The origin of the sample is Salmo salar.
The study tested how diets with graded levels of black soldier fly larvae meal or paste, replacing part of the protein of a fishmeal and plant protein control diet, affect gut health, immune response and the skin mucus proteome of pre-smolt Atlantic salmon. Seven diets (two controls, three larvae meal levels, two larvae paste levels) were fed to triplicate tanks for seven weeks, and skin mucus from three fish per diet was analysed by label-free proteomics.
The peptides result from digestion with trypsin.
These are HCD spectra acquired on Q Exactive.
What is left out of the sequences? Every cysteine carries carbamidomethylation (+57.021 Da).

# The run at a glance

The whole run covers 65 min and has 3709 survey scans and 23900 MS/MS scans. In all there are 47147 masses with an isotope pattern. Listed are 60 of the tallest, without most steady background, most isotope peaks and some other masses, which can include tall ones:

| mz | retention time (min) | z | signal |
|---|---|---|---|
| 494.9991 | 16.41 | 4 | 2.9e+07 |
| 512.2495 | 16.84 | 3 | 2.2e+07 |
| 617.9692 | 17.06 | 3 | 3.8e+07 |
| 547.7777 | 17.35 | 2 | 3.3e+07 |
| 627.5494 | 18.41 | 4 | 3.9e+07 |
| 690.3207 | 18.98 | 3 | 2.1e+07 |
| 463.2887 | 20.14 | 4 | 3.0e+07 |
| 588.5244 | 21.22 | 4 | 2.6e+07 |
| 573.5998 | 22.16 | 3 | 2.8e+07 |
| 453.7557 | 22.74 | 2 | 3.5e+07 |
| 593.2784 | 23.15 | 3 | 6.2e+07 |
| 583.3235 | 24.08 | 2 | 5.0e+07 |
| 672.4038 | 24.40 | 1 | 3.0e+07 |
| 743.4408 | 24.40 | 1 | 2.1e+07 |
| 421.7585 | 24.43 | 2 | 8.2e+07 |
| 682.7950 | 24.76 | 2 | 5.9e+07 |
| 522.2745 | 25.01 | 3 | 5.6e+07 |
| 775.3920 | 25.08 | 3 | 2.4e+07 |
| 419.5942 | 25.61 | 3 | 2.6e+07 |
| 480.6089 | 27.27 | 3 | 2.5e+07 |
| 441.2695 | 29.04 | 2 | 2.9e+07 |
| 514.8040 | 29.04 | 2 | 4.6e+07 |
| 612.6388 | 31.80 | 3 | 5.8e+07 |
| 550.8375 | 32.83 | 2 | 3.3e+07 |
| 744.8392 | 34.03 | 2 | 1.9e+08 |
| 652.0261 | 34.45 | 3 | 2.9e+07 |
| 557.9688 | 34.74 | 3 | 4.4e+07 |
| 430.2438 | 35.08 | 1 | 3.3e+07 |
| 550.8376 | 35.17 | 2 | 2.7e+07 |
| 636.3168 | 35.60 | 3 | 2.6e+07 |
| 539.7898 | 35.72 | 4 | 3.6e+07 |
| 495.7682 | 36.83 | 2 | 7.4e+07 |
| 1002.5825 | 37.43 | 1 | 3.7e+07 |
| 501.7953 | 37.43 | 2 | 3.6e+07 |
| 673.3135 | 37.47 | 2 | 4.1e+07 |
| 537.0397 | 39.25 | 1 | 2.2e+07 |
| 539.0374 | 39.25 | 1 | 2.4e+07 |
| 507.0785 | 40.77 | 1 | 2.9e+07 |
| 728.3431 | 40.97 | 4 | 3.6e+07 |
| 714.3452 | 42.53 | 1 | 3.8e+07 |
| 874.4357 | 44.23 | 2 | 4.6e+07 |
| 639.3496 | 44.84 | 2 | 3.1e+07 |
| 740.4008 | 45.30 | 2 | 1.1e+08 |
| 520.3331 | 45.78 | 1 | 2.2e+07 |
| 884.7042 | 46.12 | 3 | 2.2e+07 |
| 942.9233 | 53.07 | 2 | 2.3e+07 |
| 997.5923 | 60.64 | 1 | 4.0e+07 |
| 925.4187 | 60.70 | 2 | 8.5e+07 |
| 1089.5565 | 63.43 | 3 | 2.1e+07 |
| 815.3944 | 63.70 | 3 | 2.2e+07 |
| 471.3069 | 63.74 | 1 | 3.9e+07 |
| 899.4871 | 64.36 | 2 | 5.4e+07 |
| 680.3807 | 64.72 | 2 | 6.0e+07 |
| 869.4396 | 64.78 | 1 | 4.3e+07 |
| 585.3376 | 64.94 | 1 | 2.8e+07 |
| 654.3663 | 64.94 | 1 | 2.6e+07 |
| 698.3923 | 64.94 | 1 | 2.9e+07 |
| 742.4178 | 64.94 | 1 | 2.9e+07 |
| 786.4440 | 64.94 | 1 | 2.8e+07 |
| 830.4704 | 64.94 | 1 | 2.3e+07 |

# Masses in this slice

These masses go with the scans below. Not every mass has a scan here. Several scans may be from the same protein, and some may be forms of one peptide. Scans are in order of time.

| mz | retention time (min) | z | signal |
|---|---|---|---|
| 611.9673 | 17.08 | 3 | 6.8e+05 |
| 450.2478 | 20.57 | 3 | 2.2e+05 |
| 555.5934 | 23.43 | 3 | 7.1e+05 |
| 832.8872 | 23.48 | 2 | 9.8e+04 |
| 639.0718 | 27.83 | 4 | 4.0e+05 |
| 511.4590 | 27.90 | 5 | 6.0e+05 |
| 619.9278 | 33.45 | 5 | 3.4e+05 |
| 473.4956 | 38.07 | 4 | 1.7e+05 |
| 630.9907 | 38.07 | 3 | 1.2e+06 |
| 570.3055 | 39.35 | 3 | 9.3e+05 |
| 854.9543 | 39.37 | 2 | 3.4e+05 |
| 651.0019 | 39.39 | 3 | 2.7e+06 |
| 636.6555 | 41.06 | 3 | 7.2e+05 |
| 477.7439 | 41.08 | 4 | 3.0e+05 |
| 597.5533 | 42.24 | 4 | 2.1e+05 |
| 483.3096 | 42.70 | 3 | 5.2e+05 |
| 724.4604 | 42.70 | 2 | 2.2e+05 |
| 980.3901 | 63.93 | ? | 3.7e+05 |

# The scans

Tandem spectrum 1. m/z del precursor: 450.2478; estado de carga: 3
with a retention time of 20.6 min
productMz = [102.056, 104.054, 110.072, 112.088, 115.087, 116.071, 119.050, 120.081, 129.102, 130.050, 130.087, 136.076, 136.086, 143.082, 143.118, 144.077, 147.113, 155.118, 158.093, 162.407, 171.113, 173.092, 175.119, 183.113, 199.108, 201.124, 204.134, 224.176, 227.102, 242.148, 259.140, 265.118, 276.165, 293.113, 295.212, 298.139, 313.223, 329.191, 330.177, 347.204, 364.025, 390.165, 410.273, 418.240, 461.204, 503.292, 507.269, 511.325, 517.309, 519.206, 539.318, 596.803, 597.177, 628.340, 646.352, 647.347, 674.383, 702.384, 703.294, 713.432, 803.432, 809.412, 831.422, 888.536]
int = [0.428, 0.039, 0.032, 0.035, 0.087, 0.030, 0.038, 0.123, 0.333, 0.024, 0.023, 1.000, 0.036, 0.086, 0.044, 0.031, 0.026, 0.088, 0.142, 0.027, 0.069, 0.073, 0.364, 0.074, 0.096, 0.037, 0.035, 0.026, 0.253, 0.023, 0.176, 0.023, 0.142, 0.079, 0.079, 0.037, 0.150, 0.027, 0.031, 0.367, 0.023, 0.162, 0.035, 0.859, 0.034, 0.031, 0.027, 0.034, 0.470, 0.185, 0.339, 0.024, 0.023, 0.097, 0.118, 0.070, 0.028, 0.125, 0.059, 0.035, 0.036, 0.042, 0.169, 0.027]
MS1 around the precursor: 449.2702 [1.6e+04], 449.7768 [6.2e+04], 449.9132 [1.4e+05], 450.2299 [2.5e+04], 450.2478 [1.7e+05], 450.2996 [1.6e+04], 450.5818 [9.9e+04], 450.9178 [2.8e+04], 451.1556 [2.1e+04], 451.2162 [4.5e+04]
First choice: KLAPEYEVAATR isolated at M+1
Estimated probability: 0.99
Other candidates: n/a
Annotated peaks: 136.076 [Y immonium], 418.240 [y4+], 517.309 [y5+], 102.056 [E immonium], 347.204 [y3+], 175.119 [y1+], 539.318 [b5+], 227.102 [int(PE)], 519.206 [int(PEYE)], 259.140 [y2-NH3+], 831.422 [b7+], 390.165 [int(PEY)], 313.223 [b3+], 276.165 [y2+], 158.093 [y1-NH3+], 702.384 [b6+], 646.352 [y6+], 628.340 [y6-H2O+], 199.108 [int(PE-CO)], 115.087 [int(AA-CO)], 143.082 [int(AA)], 293.113 [int(EY)], 295.212 [b3-H2O+], 173.092 [int(AT)], 171.113 [int(VA)], 143.118 [int(VA-CO)], 809.412 [y7+], 298.139 [int(APE)], 803.432 [a7+], 112.088 [R-NH3 immonium], 410.273 [b4+], 511.325 [a5+], 461.204 [int(APEY)], 330.177 [y3-NH3+], 674.383 [a6+], 329.191 [y3-H2O+], 224.176 [b2-H2O+], 265.118 [int(EY-CO)], 242.148 [int(VAA)]

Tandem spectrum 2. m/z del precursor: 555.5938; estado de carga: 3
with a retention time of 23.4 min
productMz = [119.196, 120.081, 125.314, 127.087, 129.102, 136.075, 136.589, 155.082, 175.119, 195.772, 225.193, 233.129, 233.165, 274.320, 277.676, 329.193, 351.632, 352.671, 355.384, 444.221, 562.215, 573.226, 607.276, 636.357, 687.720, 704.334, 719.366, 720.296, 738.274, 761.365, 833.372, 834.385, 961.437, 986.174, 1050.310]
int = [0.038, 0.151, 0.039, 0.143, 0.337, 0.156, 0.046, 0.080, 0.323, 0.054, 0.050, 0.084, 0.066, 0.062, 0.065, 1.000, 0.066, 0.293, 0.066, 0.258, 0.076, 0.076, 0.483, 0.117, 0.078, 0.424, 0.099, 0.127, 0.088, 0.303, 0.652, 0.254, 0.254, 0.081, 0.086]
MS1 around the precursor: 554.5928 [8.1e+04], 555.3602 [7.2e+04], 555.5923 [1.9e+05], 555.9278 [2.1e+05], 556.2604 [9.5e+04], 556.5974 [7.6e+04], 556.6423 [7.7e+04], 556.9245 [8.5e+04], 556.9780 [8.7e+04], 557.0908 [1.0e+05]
First choice: IFRDGEDAGPYDGPR
Estimated probability: 0.99
Other candidates: n/a
Annotated peaks: 329.193 [y3+], 833.372 [b7+], 607.276 [y5+], 704.334 [y6+], 175.119 [y1+], 352.671 [y6++], 444.221 [y4+], 961.437 [b9+], 136.075 [Y immonium], 120.081 [F immonium], 127.087 [int(GP-CO)], 155.082 [int(GP)], 233.165 [a2+], 136.589 [y2++]

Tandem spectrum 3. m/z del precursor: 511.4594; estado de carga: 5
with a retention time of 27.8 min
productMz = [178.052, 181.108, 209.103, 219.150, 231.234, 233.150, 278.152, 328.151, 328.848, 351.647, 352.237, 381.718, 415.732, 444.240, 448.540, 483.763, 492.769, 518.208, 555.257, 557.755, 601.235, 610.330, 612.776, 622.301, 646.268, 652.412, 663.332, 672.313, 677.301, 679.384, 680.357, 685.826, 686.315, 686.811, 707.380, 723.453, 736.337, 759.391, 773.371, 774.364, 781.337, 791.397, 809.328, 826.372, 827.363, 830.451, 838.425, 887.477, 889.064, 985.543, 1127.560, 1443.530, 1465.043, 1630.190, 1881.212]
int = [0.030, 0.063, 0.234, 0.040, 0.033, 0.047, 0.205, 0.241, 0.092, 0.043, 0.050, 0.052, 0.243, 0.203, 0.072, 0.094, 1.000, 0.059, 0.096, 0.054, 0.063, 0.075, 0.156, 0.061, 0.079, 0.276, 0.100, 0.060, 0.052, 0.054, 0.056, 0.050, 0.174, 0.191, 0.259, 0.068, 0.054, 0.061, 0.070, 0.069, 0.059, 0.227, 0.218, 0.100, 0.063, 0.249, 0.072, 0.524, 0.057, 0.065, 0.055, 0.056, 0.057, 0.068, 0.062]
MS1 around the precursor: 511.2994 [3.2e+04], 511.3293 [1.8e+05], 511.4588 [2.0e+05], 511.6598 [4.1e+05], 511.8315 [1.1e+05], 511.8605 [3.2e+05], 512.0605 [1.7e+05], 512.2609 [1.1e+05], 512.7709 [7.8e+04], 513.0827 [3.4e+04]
First choice: HAHGDQYKATDFVVPGPGRLEMK
Estimated probability: 0.99
Other candidates: n/a
Annotated peaks: 492.769 [y9++], 887.477 [y8+], 830.451 [y7+], 415.732 [y7++], 328.151 [b3-H2O+], 209.103 [b2+], 809.328 [b7+], 278.152 [y2+], 444.240 [y8++], 686.315 [b12++], 612.776 [b11++], 555.257 [b10++], 483.763 [y9-H2O++], 328.848 [y9+++], 646.268 [b6+], 181.108 [a2+], 759.391 [b21+++], 781.337 [a7+], 518.208 [b5+], 677.301 [b12-H2O++]

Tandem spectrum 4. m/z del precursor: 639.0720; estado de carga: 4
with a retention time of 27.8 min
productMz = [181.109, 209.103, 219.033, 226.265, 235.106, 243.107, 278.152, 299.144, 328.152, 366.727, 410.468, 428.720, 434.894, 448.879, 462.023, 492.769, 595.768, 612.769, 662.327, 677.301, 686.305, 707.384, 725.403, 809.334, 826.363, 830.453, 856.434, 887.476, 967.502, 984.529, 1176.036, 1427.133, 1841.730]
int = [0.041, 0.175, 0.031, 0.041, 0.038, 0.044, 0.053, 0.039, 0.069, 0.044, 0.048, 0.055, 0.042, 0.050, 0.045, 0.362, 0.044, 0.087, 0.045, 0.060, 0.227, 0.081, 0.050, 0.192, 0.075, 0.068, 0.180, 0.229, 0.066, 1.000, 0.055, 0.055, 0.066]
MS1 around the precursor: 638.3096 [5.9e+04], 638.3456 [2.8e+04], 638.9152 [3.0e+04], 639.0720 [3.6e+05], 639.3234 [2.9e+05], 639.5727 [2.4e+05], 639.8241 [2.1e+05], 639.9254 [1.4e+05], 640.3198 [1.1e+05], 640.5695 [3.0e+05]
Same neutral mass as scan 3, at another charge and at about the same time. Recurring here: that scan's b2+, b7+, b11++, b12++, y2+, y7+, y8+ and y9++.
First choice: HAHGDQYKATDFVVPGPGRLEMK
Estimated probability: 0.90
Other candidates: n/a
Annotated peaks: 984.529 [y9+], 492.769 [y9++], 887.476 [y8+], 686.305 [b12++], 809.334 [b7+], 209.103 [b2+], 612.769 [b11++], 328.152 [b3-H2O+], 830.453 [y7+], 967.502 [y9-NH3+], 677.301 [b12-H2O++], 278.152 [y2+], 181.109 [a2+]

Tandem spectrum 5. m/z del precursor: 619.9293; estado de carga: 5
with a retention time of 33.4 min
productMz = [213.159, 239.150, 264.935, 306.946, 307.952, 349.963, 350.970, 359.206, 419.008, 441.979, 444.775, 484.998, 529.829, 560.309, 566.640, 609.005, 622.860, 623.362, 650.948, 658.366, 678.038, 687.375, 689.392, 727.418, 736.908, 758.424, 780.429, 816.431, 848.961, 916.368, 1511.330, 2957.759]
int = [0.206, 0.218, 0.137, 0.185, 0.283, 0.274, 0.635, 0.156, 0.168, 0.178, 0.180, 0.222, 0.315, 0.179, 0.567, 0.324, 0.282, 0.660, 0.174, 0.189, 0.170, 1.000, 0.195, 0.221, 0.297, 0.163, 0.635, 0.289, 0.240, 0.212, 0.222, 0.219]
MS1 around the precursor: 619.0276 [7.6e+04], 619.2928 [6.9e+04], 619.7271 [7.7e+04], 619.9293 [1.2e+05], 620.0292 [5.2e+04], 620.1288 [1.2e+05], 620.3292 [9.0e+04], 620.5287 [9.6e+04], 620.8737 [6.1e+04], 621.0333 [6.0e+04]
First choice: FAHTNSEELLQKHSVEGEGIILFRPSR isolated at M+1
Estimated probability: 0.90
Other candidates: n/a
Annotated peaks: 687.375 [y12++], 623.362 [y11++ 13C], 780.429 [y14++], 609.005 [y16+++], 529.829 [y9++], 736.908 [y13++], 622.860 [y11++], 848.961 [y15++], 916.368 [b8+], 689.392 [y18+++], 444.775 [y7++], 758.424 [y6-NH3+], 359.206 [y3+]

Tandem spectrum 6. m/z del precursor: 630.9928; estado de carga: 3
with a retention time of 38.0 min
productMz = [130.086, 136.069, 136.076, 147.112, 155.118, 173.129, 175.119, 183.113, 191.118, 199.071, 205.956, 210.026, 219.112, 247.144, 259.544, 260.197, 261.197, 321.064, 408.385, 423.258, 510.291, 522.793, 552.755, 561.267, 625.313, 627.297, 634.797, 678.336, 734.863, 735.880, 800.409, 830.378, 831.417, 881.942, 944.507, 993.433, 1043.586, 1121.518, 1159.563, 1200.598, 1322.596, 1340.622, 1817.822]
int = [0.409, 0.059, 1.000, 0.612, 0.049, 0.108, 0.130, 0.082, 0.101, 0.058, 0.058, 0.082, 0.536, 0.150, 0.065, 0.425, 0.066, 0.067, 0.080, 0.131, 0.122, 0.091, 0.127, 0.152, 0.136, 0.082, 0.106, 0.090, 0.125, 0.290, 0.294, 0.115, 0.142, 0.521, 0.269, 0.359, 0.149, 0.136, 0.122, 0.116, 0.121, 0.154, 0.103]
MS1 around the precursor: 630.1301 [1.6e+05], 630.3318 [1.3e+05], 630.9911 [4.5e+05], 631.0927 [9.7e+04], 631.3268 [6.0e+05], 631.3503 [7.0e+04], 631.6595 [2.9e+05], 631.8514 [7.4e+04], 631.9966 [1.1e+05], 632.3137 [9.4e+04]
First choice: KYEGGREVSDFISYLK
Estimated probability: 0.99
Other candidates: n/a
Annotated peaks: 136.076 [Y immonium], 147.112 [y1+], 881.942 [y15++], 260.197 [y2+], 130.086 [y1-NH3+], 800.409 [y14++], 735.880 [y13++], 561.267 [b10++], 1121.518 [b10+], 625.313 [p-NH3+++], 423.258 [y3+], 552.755 [b10-NH3++], 734.863 [b13++], 510.291 [y4+], 1200.598 [y10+], 634.797 [b11++]

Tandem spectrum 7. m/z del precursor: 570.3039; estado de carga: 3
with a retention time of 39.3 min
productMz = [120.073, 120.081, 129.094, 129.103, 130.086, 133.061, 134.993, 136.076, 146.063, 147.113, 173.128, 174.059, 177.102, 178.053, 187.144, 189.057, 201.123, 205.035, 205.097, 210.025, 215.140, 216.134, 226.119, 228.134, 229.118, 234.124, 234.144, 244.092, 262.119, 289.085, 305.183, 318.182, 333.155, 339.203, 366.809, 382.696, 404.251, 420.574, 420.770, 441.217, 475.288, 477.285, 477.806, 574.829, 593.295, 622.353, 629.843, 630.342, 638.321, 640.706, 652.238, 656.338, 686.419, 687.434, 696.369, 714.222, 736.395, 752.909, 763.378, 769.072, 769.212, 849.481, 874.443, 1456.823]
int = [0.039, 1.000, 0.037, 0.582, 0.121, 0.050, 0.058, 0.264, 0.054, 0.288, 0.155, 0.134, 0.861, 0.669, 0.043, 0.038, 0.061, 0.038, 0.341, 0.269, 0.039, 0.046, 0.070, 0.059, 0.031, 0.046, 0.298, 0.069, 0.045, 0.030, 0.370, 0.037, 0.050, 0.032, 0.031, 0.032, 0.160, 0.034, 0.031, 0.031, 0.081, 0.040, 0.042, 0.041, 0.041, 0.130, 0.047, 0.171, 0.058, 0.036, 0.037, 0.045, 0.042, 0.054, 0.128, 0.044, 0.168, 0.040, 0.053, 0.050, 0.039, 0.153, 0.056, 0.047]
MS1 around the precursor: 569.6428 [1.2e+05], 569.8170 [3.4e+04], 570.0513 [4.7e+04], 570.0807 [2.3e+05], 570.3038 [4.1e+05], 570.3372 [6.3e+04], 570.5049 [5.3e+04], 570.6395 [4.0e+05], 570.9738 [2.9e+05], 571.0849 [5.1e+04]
First choice: GFLDQGNKLNFAVASK
Estimated probability: 0.99
Other candidates: n/a
Annotated peaks: 120.081 [F immonium], 177.102 [a2+], 129.103 [y1-H2O+], 305.183 [y3+], 205.097 [b2+], 234.144 [y2+], 147.113 [y1+], 630.342 [y12-NH3++], 736.395 [y7+], 404.251 [y4+], 849.481 [y8+], 622.353 [y6+], 696.369 [y13++], 130.086 [y1-NH3+], 475.288 [y5+], 244.092 [int(DQ)], 201.123 [int(LD-CO)], 228.134 [int(LN)], 333.155 [int(NFA)], 629.843 [y12-H2O++], 234.124 [int(NF-CO)], 216.134 [y2-H2O+], 262.119 [int(NF)], 574.829 [y11++], 752.909 [y14++], 318.182 [b3+], 229.118 [int(LD)]

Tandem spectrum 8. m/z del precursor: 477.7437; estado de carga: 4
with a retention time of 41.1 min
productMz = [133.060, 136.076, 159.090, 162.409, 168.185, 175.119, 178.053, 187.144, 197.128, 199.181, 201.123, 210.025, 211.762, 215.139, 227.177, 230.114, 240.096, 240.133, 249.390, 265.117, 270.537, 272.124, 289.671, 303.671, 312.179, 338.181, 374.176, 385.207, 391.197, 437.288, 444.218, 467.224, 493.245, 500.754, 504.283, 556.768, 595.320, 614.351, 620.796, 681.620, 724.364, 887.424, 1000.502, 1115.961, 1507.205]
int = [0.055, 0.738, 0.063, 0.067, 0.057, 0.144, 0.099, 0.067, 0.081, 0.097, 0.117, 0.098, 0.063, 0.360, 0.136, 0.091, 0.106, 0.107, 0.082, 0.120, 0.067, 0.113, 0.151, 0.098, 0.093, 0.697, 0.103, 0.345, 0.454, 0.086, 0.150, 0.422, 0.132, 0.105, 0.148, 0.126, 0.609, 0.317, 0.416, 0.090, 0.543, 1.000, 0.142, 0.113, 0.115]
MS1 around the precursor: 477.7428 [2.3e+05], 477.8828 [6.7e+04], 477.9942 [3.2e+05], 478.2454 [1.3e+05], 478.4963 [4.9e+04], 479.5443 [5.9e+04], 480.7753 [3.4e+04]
First choice: FKDIFQEIYEKEYR
Estimated probability: 0.99
Other candidates: n/a
Annotated peaks: 887.424 [y6+], 136.076 [Y immonium], 338.181 [y2+], 595.320 [y4+], 724.364 [y5+], 391.197 [b3+], 467.224 [y3+], 620.796 [y9-NH3++], 444.218 [y6++], 504.283 [b4+], 175.119 [y1+], 1000.502 [y7+], 556.768 [y8-NH3++], 500.754 [y7++]

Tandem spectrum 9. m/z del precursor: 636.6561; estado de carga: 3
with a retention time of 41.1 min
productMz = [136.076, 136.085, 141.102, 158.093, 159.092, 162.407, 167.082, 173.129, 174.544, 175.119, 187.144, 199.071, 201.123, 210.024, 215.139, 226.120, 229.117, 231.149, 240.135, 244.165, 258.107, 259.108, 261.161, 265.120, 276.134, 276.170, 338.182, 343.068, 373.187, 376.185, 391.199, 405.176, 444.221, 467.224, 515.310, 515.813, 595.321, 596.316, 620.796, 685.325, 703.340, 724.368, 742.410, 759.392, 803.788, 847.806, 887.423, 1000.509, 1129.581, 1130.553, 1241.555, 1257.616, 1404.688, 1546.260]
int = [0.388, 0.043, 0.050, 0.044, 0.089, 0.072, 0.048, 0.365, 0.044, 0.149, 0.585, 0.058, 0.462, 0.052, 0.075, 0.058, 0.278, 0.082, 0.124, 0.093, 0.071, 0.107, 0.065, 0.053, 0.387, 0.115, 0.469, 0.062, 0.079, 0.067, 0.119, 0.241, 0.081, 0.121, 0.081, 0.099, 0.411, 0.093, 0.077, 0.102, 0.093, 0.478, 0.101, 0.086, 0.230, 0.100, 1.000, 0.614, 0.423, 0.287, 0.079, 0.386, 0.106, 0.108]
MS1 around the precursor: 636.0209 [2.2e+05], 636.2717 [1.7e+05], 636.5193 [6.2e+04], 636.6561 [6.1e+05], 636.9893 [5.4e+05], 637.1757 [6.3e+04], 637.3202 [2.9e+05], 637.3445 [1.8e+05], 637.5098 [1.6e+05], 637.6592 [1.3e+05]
Same neutral mass as scan 8, in a different charge state and at about the same time. Recurring here: scan 8's y1+, y2+, y3+, y4+, y5+, y6+, y6++ and y7+.
First choice: FKDIFQEIYEKEYR
Estimated probability: 0.99
Other candidates: n/a
Annotated peaks: 887.423 [y6+], 1000.509 [y7+], 724.368 [y5+], 338.182 [y2+], 201.123 [int(DI-CO)], 595.321 [y4+], 136.076 [Y immonium], 276.134 [int(FQ)], 1257.616 [y9+], 229.117 [int(DI)], 405.176 [int(FQE)], 175.119 [y1+], 467.224 [y3+], 391.199 [b3+], 276.170 [b2+], 1404.688 [y10+], 759.392 [y11++], 444.221 [y6++], 373.187 [b3-H2O+], 620.796 [y9-NH3++], 258.107 [int(QE)], 376.185 [int(DIF)], 261.161 [int(IF)], 158.093 [y1-NH3+]

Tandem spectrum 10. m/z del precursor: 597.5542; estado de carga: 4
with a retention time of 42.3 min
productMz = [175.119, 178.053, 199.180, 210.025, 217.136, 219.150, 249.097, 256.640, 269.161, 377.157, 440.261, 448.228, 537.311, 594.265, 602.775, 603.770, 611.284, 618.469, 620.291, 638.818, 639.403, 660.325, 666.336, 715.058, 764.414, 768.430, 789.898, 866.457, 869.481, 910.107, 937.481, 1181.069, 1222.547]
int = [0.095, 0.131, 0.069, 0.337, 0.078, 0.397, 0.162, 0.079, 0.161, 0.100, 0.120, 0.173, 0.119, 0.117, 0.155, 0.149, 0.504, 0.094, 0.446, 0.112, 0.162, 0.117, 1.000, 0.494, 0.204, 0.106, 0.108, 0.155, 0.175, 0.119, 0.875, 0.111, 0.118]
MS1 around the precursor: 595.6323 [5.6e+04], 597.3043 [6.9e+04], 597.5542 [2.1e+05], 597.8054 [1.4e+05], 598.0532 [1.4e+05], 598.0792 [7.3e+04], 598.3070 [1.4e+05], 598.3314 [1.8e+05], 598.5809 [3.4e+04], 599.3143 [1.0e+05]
First choice: QHQQGKETSTNPIASIFAWSR isolated at M+1
Estimated probability: 0.90
Other candidates: n/a
Annotated peaks: 666.336 [y5+], 937.481 [y8+], 611.284 [b11-H2O++], 620.291 [b11++], 448.228 [y3+], 249.097 [b2-NH3+], 866.457 [y7+], 1222.547 [b11-NH3+], 377.157 [b3-NH3+], 175.119 [y1+]

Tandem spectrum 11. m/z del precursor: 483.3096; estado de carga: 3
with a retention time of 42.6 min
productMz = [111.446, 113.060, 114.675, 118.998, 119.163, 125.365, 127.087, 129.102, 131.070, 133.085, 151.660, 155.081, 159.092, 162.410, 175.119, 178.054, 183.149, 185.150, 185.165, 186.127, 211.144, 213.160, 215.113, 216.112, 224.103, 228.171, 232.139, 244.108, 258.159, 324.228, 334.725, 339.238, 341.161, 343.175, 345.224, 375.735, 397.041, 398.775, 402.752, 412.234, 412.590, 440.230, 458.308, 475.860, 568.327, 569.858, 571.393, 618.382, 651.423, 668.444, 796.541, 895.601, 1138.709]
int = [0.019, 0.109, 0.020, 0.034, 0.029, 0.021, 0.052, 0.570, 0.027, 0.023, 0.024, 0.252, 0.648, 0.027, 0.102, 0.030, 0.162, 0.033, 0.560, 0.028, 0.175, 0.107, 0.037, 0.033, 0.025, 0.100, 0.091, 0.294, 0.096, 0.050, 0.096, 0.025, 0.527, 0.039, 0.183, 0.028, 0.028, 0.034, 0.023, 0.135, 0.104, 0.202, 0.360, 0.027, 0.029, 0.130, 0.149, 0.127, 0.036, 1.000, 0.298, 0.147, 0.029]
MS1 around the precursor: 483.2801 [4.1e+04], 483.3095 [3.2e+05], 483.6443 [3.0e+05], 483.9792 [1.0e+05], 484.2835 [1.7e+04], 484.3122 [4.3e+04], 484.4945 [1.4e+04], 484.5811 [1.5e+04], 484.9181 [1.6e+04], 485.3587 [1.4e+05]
First choice: LVPGWVKPIIIGR
Estimated probability: 0.99
Other candidates: n/a
Annotated peaks: 668.444 [y6+], 159.092 [W immonium], 185.165 [a2+], 341.161 [int(PGW)], 458.308 [y4+], 796.541 [y7+], 244.108 [int(GW)], 155.081 [int(PG)], 440.230 [int(VPGW)], 345.224 [y3+], 211.144 [int(PI)], 183.149 [int(PI-CO)], 571.393 [y5+], 895.601 [y8+], 569.858 [y10++], 618.382 [y11++], 213.160 [b2+], 412.590 [y11+++], 175.119 [y1+], 228.171 [int(VK)], 334.725 [y6++], 232.139 [y2+], 127.087 [int(PG-CO)], 324.228 [int(PII)], 343.175 [int(GWV)], 215.113 [y2-NH3+], 651.423 [y6-NH3+], 398.775 [y7++], 216.112 [int(GW-CO)], 1138.709 [y10+], 568.327 [int(PGWVK)], 339.238 [int(KPI)]

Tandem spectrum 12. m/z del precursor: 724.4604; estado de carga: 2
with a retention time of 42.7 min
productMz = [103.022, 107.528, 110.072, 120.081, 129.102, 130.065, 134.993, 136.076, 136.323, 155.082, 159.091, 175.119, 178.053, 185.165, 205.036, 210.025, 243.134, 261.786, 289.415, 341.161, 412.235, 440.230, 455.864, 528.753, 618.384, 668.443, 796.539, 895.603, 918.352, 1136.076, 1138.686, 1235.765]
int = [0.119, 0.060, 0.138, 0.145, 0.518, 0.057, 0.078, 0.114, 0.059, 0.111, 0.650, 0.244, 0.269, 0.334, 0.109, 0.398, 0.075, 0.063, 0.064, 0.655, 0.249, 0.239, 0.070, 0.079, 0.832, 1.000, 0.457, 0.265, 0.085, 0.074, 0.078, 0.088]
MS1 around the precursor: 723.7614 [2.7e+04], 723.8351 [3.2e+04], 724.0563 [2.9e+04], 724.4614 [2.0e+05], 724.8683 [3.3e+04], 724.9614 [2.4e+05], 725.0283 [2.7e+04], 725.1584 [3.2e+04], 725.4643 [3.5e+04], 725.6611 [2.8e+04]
The same neutral mass as scan 11, in a different charge state and at about the same time. Shared peaks include scan 11's y1+, y6+, y7+, y8+ and y11++.
First choice: LVPGWVKPIIIGR
Estimated probability: 0.90
Other candidates: n/a
Annotated peaks: 668.443 [y6+], 618.384 [y11++], 341.161 [int(PGW)], 159.091 [W immonium], 796.539 [y7+], 185.165 [a2+], 895.603 [y8+], 175.119 [y1+], 440.230 [int(VPGW)], 155.082 [int(PG)], 1235.765 [y11+]

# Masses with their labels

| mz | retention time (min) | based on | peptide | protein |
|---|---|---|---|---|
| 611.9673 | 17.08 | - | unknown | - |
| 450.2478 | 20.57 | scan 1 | KLAPEYEVAATR isolated at M+1 | a variant or close relative of pdia3 |
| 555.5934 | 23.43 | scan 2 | IFRDGEDAGPYDGPR | a variant or close relative of pdia3 |
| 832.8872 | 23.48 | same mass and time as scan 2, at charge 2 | IFRDGEDAGPYDGPR | a variant or close relative of pdia3 |
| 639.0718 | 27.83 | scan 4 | HAHGDQYKATDFVVPGPGRLEMK | Isocitrate dehydrogenase [NADP] (A0A1S3PMV4) |
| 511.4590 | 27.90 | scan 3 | HAHGDQYKATDFVVPGPGRLEMK | Isocitrate dehydrogenase [NADP] (A0A1S3PMV4) |
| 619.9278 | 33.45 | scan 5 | FAHTNSEELLQKHSVEGEGIILFRPSR isolated at M+1 | a variant or close relative of pdia3 |
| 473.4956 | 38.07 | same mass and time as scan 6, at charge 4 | KYEGGREVSDFISYLK | a variant or close relative of pdia3 |
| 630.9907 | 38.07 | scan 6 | KYEGGREVSDFISYLK | a variant or close relative of pdia3 |
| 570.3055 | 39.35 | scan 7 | GFLDQGNKLNFAVASK | a variant or close relative of pdia3 |
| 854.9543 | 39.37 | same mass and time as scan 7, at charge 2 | GFLDQGNKLNFAVASK | a variant or close relative of pdia3 |
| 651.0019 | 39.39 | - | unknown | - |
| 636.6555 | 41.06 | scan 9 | FKDIFQEIYEKEYR | Isocitrate dehydrogenase [NADP] (A0A1S3PMV4) |
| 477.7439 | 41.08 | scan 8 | FKDIFQEIYEKEYR | Isocitrate dehydrogenase [NADP] (A0A1S3PMV4) |
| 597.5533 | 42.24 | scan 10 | QHQQGKETSTNPIASIFAWSR isolated at M+1 | Isocitrate dehydrogenase [NADP] (A0A1S3PMV4) |
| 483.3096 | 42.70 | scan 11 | LVPGWVKPIIIGR | Isocitrate dehydrogenase [NADP] (A0A1S3PMV4) |
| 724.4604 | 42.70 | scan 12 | LVPGWVKPIIIGR | Isocitrate dehydrogenase [NADP] (A0A1S3PMV4) |
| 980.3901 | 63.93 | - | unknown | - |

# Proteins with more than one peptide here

- Scans 1, 2, 5, 6 and 7: 5 peptides of Protein disulfide-isomerase (pdia3, D0QEL0) or of its close relatives.
- Scans 3, 4, 8, 9, 10, 11 and 12: 4 peptides of Isocitrate dehydrogenase [NADP] (LOC106586335, A0A1S3PMV4). These scans cover residues 120-155, 222-235 and 317-337 of its 414 residues.